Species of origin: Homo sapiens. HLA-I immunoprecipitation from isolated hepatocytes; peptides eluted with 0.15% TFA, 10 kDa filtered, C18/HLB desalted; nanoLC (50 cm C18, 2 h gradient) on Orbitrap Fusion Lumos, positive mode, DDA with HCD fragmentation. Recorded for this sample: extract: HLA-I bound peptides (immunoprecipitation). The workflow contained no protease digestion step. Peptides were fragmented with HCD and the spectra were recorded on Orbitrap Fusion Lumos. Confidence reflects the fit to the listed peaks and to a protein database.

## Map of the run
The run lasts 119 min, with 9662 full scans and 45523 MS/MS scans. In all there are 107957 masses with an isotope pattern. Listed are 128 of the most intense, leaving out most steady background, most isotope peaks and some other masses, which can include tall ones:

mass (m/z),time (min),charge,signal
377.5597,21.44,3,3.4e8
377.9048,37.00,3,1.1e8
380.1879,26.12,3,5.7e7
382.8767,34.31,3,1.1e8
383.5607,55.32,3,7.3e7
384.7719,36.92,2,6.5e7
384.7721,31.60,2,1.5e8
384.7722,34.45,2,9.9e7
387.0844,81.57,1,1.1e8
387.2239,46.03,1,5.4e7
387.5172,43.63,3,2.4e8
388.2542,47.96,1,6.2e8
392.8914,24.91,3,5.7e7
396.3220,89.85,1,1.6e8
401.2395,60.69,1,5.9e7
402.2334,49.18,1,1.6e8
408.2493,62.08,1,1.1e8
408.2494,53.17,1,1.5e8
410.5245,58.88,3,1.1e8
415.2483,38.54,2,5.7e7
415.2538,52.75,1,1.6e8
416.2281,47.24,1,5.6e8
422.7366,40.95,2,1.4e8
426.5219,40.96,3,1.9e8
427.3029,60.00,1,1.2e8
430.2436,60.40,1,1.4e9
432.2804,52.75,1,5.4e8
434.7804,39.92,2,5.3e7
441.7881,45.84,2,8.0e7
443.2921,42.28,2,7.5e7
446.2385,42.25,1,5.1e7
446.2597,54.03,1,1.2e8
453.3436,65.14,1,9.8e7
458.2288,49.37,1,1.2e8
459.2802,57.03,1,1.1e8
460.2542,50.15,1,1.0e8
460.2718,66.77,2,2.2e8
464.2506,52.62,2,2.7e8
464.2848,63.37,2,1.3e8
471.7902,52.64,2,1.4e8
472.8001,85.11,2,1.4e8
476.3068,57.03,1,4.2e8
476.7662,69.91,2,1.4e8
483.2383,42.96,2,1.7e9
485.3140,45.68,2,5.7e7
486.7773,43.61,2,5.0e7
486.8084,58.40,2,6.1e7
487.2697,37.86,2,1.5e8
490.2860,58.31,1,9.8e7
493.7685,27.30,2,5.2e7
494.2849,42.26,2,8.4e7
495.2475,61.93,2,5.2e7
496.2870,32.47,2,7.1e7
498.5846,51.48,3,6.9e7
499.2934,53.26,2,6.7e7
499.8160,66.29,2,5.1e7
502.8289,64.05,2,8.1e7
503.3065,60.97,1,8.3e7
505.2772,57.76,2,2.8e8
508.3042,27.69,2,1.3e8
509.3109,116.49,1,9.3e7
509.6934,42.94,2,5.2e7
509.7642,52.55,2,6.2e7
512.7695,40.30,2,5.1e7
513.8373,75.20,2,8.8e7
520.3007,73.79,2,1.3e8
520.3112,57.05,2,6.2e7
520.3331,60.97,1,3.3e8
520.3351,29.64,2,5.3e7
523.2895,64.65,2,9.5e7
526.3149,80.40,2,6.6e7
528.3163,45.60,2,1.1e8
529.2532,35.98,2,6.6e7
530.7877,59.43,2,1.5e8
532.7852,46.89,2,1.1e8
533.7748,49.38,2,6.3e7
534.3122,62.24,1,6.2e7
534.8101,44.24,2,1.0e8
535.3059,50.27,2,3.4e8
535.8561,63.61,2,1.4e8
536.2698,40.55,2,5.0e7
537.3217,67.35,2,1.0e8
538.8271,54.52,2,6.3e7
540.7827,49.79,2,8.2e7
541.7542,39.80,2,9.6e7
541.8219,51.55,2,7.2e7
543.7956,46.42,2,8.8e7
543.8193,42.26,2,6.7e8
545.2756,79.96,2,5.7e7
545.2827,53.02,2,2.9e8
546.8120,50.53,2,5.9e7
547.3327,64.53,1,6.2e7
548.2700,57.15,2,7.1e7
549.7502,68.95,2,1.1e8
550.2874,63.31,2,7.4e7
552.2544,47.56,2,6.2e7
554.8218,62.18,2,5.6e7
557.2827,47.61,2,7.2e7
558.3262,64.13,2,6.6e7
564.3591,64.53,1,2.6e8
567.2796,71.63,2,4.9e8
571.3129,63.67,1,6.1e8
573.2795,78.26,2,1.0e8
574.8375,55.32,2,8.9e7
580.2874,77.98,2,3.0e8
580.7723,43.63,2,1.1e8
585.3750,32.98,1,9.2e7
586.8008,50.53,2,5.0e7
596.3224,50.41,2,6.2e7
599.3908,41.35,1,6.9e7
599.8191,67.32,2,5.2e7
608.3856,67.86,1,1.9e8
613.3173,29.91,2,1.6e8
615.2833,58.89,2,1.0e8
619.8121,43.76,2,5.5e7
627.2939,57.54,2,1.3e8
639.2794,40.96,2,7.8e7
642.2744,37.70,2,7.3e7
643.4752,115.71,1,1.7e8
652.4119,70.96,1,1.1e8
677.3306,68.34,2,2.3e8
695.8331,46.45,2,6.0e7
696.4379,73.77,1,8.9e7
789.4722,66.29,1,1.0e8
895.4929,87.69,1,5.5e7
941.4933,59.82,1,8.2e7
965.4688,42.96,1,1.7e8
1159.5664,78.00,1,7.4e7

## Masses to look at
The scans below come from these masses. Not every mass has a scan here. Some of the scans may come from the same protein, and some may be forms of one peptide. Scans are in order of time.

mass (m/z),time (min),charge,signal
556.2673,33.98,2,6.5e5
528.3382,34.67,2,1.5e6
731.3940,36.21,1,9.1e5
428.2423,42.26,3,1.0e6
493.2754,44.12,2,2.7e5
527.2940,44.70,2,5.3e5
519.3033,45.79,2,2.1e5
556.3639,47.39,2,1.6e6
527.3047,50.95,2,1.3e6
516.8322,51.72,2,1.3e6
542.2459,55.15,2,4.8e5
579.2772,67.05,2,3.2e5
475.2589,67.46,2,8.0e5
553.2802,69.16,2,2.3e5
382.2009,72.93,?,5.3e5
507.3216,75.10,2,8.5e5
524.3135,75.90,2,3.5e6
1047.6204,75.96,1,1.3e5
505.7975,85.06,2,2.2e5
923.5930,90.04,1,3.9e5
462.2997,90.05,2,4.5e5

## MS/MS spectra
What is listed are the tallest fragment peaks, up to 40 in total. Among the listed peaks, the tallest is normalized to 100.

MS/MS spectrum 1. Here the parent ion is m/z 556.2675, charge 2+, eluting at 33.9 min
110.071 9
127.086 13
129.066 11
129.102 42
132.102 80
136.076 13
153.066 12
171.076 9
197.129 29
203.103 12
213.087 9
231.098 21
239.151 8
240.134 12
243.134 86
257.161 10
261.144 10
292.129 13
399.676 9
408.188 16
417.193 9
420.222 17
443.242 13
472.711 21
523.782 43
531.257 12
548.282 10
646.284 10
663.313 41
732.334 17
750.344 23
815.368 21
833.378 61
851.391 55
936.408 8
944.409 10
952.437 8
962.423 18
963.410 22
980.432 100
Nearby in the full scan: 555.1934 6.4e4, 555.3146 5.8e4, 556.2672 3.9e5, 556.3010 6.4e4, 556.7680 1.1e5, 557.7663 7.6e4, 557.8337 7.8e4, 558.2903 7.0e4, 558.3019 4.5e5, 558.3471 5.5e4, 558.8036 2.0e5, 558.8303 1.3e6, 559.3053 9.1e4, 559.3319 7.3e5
Candidate: KQYQDSTEI
Confidence: confident, 99%
Source protein: Centrosomal protein of 120 kDa (CEP120, Q8N960)
Fragment assignments: 132.10 is y(1) +I; 261.14 is y(2) +E; 257.16 is b(2) +KQ; 420.22 is b(3) +Y; 548.28 is b(4) +Q; 663.31 is b(5) +D; 750.34 is b(6) +S; 851.39 is b(7) +T; 980.43 is b(8) +E; 243.13 is y(2)-H2O; 239.15 is b(2)-H2O; 240.13 is b(2)-NH3; 531.26 is b(4)-NH3; 646.28 is b(5)-NH3; 732.33 is b(6)-H2O; 833.38 is b(7)-H2O; 417.19 is b(7)-H2O^2+; 962.42 is b(8)-H2O; 963.41 is b(8)-NH3; 952.44 is a(8); 203.10 is internal-TE-CO; 213.09 is internal-TE-H2O; 231.10 is internal-TE; 292.13 is internal-QY; 136.08 is imm. Y

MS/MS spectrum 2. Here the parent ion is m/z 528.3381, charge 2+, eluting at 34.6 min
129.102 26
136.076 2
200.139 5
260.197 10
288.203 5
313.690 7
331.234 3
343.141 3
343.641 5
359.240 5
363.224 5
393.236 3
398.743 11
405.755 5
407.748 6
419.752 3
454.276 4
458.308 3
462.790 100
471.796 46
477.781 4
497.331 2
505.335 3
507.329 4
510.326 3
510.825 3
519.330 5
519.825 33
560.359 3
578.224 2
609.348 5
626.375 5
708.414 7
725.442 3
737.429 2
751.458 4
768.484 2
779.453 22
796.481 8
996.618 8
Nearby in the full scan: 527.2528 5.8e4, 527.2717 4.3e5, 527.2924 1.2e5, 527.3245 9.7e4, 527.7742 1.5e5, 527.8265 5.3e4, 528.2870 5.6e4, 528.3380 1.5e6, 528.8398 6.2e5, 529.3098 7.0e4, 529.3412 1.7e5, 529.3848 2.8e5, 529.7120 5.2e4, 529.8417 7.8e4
Candidate: RRIAEVAKL
Confidence: confident, 99%
Source protein: Bifunctional 3'-phosphoadenosine 5'-phosphosulfate synthase 2 (PAPSS2, O95340) (or a close relative)
Fragment assignments: 260.20 is y(2) +KL; 331.23 is y(3) +A; 497.33 is b(4); 626.38 is b(5) +E; 313.69 is b(5)^2+; 725.44 is b(6) +V; 363.22 is b(6)^2+; 796.48 is b(7) +A; 398.74 is b(7)^2+; 462.79 is b(8)^2+ +K; 609.35 is b(5)-NH3; 708.41 is b(6)-NH3; 779.45 is b(7)-NH3; 454.28 is b(8)-NH3^2+; 768.48 is a(7); 519.33 is prec-H2O^2+; 519.83 is prec-NH3^2+; 200.14 is internal-AK

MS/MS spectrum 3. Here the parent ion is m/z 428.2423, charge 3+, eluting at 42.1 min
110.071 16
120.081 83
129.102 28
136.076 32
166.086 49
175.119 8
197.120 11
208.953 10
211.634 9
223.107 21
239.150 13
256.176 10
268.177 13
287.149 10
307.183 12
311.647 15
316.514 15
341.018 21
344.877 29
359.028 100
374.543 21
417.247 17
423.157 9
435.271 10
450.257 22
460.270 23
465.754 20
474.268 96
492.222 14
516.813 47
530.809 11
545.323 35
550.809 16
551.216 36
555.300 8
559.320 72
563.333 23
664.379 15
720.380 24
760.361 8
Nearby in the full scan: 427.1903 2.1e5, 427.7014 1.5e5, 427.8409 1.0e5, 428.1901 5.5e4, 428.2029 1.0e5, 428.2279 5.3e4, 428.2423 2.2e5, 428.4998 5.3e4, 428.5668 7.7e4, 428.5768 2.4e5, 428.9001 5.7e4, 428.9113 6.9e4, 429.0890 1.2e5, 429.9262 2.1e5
Candidate: VRHGLNRNLGF
Confidence: confident, 99%
Source protein: Bifunctional 3'-phosphoadenosine 5'-phosphosulfate synthase 2 (PAPSS2, O95340)
Fragment assignments: 166.09 is y(1) +F; 223.11 is y(2) +G; 720.38 is y(6); 256.18 is b(2) +VR; 197.12 is b(3)^2+ +H; 450.26 is b(4) +G; 417.25 is b(7)^2+ +LNR; 474.27 is b(8)^2+ +N; 530.81 is b(9)^2+ +L; 559.32 is b(10)^2+ +G; 239.15 is b(2)-NH3; 120.08 is b(2)-NH3^2+; 465.75 is b(8)-NH3^2+; 550.81 is b(10)-NH3^2+; 110.07 is imm. H

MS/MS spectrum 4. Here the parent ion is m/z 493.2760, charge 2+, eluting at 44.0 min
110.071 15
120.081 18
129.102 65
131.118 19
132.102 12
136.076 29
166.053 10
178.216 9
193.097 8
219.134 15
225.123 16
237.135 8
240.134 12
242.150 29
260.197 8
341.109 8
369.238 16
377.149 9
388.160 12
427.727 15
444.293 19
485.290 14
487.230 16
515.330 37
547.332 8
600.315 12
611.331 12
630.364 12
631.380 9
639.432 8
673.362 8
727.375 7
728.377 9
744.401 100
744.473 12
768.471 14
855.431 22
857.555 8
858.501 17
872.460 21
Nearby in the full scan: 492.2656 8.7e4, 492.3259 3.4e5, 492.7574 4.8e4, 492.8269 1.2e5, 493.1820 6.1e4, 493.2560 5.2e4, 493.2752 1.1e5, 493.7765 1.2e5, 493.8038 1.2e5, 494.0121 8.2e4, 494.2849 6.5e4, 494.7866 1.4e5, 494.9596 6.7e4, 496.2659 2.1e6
Candidate: IQNDAGVRI
Confidence: confident, 99%
Source protein: Far upstream element-binding protein 3 (FUBP3, Q96I24) (or a close relative)
Fragment assignments: 132.10 is y(1) +I; 444.29 is y(4) +GVR; 515.33 is y(5) +A; 744.40 is y(7) +ND; 872.46 is y(8) +Q; 242.15 is b(2) +IQ; 427.73 is b(8)^2+; 727.38 is y(7)-NH3; 855.43 is y(8)-NH3; 225.12 is b(2)-NH3

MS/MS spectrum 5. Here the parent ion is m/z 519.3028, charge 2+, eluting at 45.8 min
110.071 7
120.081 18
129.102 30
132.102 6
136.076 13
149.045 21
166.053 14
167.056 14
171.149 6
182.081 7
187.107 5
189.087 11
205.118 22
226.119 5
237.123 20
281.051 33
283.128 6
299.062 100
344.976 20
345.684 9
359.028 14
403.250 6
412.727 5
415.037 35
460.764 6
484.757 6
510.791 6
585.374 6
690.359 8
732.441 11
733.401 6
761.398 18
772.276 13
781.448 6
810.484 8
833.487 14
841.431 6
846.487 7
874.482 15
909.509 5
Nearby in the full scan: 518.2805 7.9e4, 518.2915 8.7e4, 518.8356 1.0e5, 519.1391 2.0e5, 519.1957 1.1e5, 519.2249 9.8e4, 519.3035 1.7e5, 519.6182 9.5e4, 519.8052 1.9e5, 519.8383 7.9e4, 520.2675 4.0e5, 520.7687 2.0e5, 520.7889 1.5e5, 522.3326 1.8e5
Candidate: KQKSIFTSV
Confidence: confident, 99%
Source protein: Nebulin (NEB, P20929)
Fragment assignments: 205.12 is y(2) +SV; 781.45 is y(7); 909.51 is y(8) +Q; 585.37 is b(5); 732.44 is b(6) +F; 833.49 is b(7) +T; 460.76 is b(8)^2+ +S; 187.11 is y(2)-H2O; 510.79 is prec-NH3^2+; 120.08 is imm. F

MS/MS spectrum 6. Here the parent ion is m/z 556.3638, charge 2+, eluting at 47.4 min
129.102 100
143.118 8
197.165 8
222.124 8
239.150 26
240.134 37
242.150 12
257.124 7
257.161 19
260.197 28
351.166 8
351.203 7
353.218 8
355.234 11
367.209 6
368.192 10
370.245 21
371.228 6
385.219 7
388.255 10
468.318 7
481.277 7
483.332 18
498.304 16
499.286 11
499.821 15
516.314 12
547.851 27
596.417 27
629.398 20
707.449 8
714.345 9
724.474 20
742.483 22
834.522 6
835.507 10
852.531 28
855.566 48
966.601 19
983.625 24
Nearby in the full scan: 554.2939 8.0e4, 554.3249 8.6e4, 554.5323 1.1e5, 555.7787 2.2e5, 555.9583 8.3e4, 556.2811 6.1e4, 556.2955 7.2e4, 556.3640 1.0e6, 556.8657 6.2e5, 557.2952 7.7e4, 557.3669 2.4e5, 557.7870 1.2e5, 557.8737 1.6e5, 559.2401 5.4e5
Candidate: KQLLIQQKL
Confidence: confident, 99%
Source protein: Early endosome antigen 1 (EEA1, Q15075)
Fragment assignments: 260.20 is y(2) +KL; 388.26 is y(3) +Q; 516.31 is y(4) +Q; 629.40 is y(5) +I; 742.48 is y(6) +L; 855.57 is y(7) +L; 983.63 is y(8) +Q; 257.16 is b(2) +KQ; 370.25 is b(3) +L; 483.33 is b(4) +L; 596.42 is b(5) +I; 724.47 is b(6) +Q; 852.53 is b(7) +Q; 371.23 is y(3)-NH3; 498.30 is y(4)-H2O; 499.29 is y(4)-NH3; 966.60 is y(8)-NH3; 239.15 is b(2)-H2O; 240.13 is b(2)-NH3; 353.22 is b(3)-NH3; 707.45 is b(6)-NH3; 834.52 is b(7)-H2O; 835.51 is b(7)-NH3; 547.85 is prec-NH3^2+; 242.15 is internal-QL; 257.12 is internal-QQ; 355.23 is internal-QLL; 385.22 is internal-QQK; 468.32 is internal-QLLI

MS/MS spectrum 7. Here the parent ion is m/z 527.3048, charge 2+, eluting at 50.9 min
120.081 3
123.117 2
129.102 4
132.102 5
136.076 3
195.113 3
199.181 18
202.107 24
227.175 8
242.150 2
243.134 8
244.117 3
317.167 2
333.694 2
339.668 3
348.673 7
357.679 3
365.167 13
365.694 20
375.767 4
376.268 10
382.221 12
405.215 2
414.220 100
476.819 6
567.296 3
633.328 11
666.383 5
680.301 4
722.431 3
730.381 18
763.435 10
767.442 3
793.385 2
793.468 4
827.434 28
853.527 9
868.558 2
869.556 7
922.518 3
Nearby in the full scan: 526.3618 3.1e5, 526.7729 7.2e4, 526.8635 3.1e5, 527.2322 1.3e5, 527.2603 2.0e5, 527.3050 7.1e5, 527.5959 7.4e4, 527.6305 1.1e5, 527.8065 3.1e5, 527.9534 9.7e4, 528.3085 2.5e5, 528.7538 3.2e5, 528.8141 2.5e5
Candidate: LLPPPM(ox)KEL
Confidence: confident, 99%
Source protein: Eukaryotic translation initiation factor 5B (EIF5B, O60841)
Fragment assignments: 132.10 is y(1) +L; 633.33 is y(5); 317.17 is y(5)^2+; 730.38 is y(6) +P; 365.69 is y(6)^2+; 827.43 is y(7) +P; 414.22 is y(7)^2+; 227.18 is b(2) +LL; 793.47 is b(7); 243.13 is y(2)-H2O; 666.38 is y(6)-CH4SO; 333.69 is y(6)-CH4SO^2+; 763.44 is y(7)-CH4SO; 382.22 is y(7)-CH4SO^2+; 405.22 is y(7)-H2O^2+; 199.18 is a(2); 195.11 is internal-PP; 567.30 is internal-PPPM(ox)K

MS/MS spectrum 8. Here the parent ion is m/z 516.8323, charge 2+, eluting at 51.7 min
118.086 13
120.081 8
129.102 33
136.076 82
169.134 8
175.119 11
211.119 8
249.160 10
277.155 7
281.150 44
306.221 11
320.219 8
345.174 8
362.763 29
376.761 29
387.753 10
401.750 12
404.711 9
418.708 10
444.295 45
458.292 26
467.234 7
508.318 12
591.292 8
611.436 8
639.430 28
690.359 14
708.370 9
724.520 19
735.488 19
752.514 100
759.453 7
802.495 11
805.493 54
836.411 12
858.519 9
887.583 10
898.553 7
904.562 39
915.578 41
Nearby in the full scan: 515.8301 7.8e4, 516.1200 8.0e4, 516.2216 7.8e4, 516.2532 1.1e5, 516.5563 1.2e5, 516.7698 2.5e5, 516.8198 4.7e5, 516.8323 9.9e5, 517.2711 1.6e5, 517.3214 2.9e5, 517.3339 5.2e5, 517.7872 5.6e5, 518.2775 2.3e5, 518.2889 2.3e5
Candidate: KVARAILYV
Confidence: confident, 99%
Source protein: Striatin-interacting protein 1 (STRIP1, Q5VSL9)
Fragment assignments: 118.09 is y(1) +V; 281.15 is y(2) +Y; 805.49 is y(7); 904.56 is y(8) +V; 639.43 is b(6); 320.22 is b(6)^2+; 752.51 is b(7) +L; 376.76 is b(7)^2+; 915.58 is b(8) +Y; 458.29 is b(8)^2+; 735.49 is b(7)-NH3; 898.55 is b(8)-NH3; 611.44 is a(6); 724.52 is a(7); 887.58 is a(8); 508.32 is prec-NH3^2+; 249.16 is internal-LY-CO; 277.16 is internal-LY; 136.08 is imm. Y

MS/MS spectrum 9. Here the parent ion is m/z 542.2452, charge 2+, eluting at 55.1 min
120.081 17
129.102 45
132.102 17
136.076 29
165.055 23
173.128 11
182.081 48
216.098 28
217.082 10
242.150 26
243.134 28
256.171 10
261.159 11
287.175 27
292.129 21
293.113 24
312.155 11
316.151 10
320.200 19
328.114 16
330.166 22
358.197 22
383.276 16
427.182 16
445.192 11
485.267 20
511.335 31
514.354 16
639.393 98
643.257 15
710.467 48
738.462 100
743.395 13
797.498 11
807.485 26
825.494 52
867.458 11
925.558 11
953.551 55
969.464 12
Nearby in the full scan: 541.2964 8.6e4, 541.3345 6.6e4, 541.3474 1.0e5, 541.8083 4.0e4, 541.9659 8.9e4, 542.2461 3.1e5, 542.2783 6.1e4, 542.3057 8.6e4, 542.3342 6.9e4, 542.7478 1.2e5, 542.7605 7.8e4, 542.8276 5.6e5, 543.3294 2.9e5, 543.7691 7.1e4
Candidate: ESEVESLQY
Confidence: fairly confident, 90%
Source protein: Centrosomal protein of 120 kDa (CEP120, Q8N960)
Fragment assignments: 182.08 is y(1) +Y; 217.08 is b(2) +ES; 445.19 is b(4) +EV; 292.13 is y(2)-H2O; 293.11 is y(2)-NH3; 328.11 is b(3)-H2O; 427.18 is b(4)-H2O; 643.26 is b(6)-H2O; 136.08 is imm. Y
Probably co-isolated: RLLQQVSQI/2 at m/z 542.83, with 132.10 is y(1); 383.28 is b(3); 511.34 is b(4); 639.39 is b(5); 738.46 is b(6); 825.49 is b(7); 953.55 is b(8)

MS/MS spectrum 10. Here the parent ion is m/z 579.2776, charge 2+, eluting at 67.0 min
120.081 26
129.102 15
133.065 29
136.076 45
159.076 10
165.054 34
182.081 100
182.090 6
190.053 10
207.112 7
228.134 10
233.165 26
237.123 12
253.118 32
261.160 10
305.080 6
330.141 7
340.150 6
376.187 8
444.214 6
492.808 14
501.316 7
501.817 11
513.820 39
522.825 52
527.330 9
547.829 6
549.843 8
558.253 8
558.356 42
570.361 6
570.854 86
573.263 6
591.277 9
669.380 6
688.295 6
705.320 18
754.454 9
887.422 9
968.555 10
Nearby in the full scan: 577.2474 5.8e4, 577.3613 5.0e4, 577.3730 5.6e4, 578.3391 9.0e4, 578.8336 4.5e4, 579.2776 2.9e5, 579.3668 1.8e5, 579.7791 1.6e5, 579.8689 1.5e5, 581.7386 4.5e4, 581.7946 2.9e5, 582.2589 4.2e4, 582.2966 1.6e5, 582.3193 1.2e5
Candidate: FLDSQNLSAY
Confidence: confident, 99%
Source protein: Dipeptidyl peptidase 3 (DPP3, Q9NY33)
Fragment assignments: 182.08 is y(1) +Y; 253.12 is y(2) +A; 340.15 is y(3) +S; 261.16 is b(2) +FL; 376.19 is b(3) +D; 591.28 is b(5) +SQ; 705.32 is b(6) +N; 573.26 is b(5)-H2O; 688.30 is b(6)-NH3; 887.42 is b(8)-H2O; 233.17 is a(2); 330.14 is internal-SQN; 120.08 is imm. F; 136.08 is imm. Y

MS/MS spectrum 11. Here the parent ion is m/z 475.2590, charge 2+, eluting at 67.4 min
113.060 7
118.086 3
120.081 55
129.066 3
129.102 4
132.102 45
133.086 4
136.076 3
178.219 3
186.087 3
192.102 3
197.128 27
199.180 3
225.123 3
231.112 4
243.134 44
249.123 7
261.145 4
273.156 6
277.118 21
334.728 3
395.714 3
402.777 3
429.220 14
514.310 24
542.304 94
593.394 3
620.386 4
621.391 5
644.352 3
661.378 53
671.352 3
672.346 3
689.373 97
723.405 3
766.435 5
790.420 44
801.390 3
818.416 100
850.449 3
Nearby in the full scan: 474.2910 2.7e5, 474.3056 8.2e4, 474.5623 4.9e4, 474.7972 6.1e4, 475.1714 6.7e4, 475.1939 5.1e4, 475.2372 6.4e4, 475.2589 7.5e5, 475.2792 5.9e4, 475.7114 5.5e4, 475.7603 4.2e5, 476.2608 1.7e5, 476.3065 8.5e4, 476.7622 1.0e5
Candidate: RGGTGLFEL
Confidence: leaning, 65%
Lower-ranked matches: RQSGLFEI (doubtful, 20%)
Different peptides fit this precursor.
Fragment assignments (first sequence): 132.10 is y(1) +L; 261.15 is y(2) +E; 429.22 is b(5); 542.30 is b(6) +L; 689.37 is b(7) +F; 818.42 is b(8) +E; 243.13 is y(2)-H2O; 672.35 is b(7)-NH3; 801.39 is b(8)-NH3; 514.31 is a(6); 661.38 is a(7); 790.42 is a(8); 249.12 is internal-FE-CO; 277.12 is internal-FE; 120.08 is imm. F

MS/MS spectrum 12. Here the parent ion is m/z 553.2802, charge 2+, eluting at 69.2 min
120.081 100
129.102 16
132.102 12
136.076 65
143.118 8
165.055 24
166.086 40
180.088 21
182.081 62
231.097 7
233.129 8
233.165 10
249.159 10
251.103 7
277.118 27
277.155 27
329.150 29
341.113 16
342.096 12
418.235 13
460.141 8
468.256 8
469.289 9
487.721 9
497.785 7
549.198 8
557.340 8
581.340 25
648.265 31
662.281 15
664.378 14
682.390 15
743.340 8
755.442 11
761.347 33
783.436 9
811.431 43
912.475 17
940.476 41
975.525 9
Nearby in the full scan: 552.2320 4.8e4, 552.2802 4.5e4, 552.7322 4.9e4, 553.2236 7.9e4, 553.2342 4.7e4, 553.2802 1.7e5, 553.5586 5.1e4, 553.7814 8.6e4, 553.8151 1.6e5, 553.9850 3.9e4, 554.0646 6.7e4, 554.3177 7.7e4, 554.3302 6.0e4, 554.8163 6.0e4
Candidate: (pyro)-QRTVITEEF
Confidence: confident, 99%
Source protein: Far upstream element-binding protein 3 (FUBP3, Q96I24)
Fragment assignments: 166.09 is y(1) +F; 468.26 is b(4); 581.34 is b(5) +I; 682.39 is b(6) +T; 811.43 is b(7) +E; 940.48 is b(8) +E; 277.12 is y(2)-H2O; 664.38 is b(6)-H2O; 783.44 is a(7); 912.48 is a(8); 120.08 is imm. F

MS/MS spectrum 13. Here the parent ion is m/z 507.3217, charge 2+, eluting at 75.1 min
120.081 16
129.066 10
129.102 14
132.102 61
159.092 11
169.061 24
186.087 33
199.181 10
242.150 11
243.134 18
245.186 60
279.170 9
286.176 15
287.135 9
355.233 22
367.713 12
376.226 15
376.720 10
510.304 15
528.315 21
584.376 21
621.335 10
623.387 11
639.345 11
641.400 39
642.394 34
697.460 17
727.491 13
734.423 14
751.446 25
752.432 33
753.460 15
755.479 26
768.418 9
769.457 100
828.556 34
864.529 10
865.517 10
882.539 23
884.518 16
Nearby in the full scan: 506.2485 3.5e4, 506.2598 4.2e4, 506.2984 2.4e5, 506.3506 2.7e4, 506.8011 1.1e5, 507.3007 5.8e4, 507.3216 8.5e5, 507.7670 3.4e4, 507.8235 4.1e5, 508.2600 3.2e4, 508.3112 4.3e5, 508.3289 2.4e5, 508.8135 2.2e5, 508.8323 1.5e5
Candidate: GQTKLLQLL
Confidence: confident, 99%
Source protein: Nuclear receptor coactivator 2 (NCOA2, Q15596)
Fragment assignments: 132.10 is y(1) +L; 245.19 is y(2) +L; 828.56 is y(7); 186.09 is b(2) +GQ; 287.14 is b(3) +T; 528.32 is b(5) +KL; 641.40 is b(6) +L; 769.46 is b(7) +Q; 882.54 is b(8) +L; 355.23 is y(3)-H2O; 169.06 is b(2)-NH3; 510.30 is b(5)-H2O; 623.39 is b(6)-H2O; 751.45 is b(7)-H2O; 752.43 is b(7)-NH3; 376.23 is b(7)-H2O^2+; 376.72 is b(7)-NH3^2+; 864.53 is b(8)-H2O; 865.52 is b(8)-NH3; 242.15 is internal-LQ

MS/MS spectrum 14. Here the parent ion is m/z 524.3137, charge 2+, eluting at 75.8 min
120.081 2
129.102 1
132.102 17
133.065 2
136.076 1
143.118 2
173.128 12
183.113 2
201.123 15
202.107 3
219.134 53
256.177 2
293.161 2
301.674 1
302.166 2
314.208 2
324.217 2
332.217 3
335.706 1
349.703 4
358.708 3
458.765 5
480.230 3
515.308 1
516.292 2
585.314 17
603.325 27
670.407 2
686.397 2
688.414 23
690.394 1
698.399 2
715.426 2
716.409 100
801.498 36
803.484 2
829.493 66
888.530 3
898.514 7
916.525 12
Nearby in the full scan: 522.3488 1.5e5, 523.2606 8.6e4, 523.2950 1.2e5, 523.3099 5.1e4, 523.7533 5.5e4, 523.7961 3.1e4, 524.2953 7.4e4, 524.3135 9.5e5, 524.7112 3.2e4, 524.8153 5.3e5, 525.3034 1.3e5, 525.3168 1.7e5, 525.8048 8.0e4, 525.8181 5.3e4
Candidate: RVPYSIISL
Confidence: confident, 99%
Source protein: Tyrosine-protein phosphatase non-receptor type 9 (PTPN9, P43378)
Fragment assignments: 132.10 is y(1) +L; 219.13 is y(2) +S; 332.22 is y(3) +I; 256.18 is b(2) +RV; 516.29 is b(4) +PY; 603.33 is b(5) +S; 302.17 is b(5)^2+; 716.41 is b(6) +I; 358.71 is b(6)^2+; 829.49 is b(7) +I; 916.53 is b(8) +S; 458.77 is b(8)^2+; 201.12 is y(2)-H2O; 314.21 is y(3)-H2O; 585.31 is b(5)-H2O; 293.16 is b(5)-H2O^2+; 698.40 is b(6)-H2O; 349.70 is b(6)-H2O^2+; 898.51 is b(8)-H2O; 688.41 is a(6); 801.50 is a(7); 888.53 is a(8); 515.31 is prec-H2O^2+; 136.08 is imm. Y

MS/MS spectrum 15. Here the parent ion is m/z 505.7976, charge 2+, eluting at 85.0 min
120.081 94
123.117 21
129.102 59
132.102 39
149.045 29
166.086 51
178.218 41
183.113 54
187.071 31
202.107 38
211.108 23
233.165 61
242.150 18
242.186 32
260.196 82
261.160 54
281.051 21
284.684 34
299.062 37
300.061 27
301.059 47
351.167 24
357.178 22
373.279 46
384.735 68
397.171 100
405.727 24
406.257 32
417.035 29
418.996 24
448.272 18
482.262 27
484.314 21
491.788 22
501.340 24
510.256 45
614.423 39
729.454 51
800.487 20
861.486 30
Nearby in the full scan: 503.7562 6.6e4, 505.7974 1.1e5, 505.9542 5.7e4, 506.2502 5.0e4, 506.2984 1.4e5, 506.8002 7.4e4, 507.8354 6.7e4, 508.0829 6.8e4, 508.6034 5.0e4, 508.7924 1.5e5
Candidate: (pyro)-QVADLQLKL
Confidence: confident, 99%
Source protein: Early endosome antigen 1 (EEA1, Q15075)
Fragment assignments: 132.10 is y(1) +L; 260.20 is y(2) +K; 373.28 is y(3) +L; 501.34 is y(4) +Q; 614.42 is y(5) +L; 729.45 is y(6) +D; 800.49 is y(7) +A; 211.11 is b(2) +(pyro)-QV; 397.17 is b(4) +AD; 510.26 is b(5) +L; 242.19 is y(2)-H2O; 484.31 is y(4)-NH3; 861.49 is b(8)-H2O; 183.11 is a(2); 482.26 is a(5); 357.18 is internal-DLQ

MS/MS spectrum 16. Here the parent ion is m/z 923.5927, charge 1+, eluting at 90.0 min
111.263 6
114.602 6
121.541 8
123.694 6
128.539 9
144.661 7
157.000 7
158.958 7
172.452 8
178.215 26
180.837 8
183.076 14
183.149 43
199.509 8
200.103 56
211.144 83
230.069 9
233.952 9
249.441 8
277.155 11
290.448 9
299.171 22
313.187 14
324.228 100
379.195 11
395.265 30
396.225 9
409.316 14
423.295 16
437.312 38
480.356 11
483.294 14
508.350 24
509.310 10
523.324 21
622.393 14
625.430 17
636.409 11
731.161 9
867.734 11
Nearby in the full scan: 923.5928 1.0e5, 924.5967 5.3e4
Candidate: AQVPIILAV
Confidence: confident, 99%
Source protein: Translation initiation factor IF-2, mitochondrial (MTIF2, P46199)
Fragment assignments: 625.43 is y(6); 200.10 is b(2) +AQ; 299.17 is b(3) +V; 396.23 is b(4) +P; 509.31 is b(5) +I; 622.39 is b(6) +I; 379.20 is b(4)-NH3

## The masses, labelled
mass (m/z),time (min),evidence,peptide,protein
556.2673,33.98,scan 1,KQYQDSTEI,CEP120
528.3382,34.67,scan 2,RRIAEVAKL,PAPSS2 (or a close relative)
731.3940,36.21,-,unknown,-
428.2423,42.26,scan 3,VRHGLNRNLGF,PAPSS2
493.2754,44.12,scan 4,IQNDAGVRI,FUBP3 (or a close relative)
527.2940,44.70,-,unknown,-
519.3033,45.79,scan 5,KQKSIFTSV,NEB
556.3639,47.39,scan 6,KQLLIQQKL,EEA1
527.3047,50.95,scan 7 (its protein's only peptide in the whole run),LLPPPM(ox)KEL,EIF5B (rests on one peptide)
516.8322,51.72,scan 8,KVARAILYV,STRIP1
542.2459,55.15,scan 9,ESEVESLQY,CEP120
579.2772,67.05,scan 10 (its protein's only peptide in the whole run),FLDSQNLSAY,DPP3 (rests on one peptide)
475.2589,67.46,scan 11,RGGTGLFEL (uncertain),-
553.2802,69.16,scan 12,(pyro)-QRTVITEEF,FUBP3
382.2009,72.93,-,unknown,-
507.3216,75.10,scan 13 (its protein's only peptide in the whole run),GQTKLLQLL,NCOA2 (rests on one peptide)
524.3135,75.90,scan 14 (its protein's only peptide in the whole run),RVPYSIISL,PTPN9 (rests on one peptide)
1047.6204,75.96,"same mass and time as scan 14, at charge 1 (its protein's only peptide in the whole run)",RVPYSIISL,PTPN9 (rests on one peptide)
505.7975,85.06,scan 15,(pyro)-QVADLQLKL,EEA1
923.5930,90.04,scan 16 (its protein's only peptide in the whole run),AQVPIILAV,MTIF2 (rests on one peptide)
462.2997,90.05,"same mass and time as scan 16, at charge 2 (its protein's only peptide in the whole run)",AQVPIILAV,MTIF2 (rests on one peptide)

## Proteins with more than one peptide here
- Scans 1 and 9: 2 peptides of Centrosomal protein of 120 kDa (CEP120, Q8N960). These scans cover residues 401-409 and 916-924 of its 986 residues.
- Scans 2 and 3: 2 peptides of Bifunctional 3'-phosphoadenosine 5'-phosphosulfate synthase 2 (PAPSS2, O95340). These scans cover residues 81-91 and 101-109 of its 614 residues. 1 of the peptides could also come from a close relative.
- Scans 4 and 12: 2 peptides of Far upstream element-binding protein 3 (FUBP3, Q96I24). These scans cover residues 74-82 and 279-287 of its 572 residues. 1 of the peptides could also come from a close relative.
- Scans 6 and 15: 2 peptides of Early endosome antigen 1 (EEA1, Q15075). These scans cover residues 454-462 and 1165-1173 of its 1411 residues.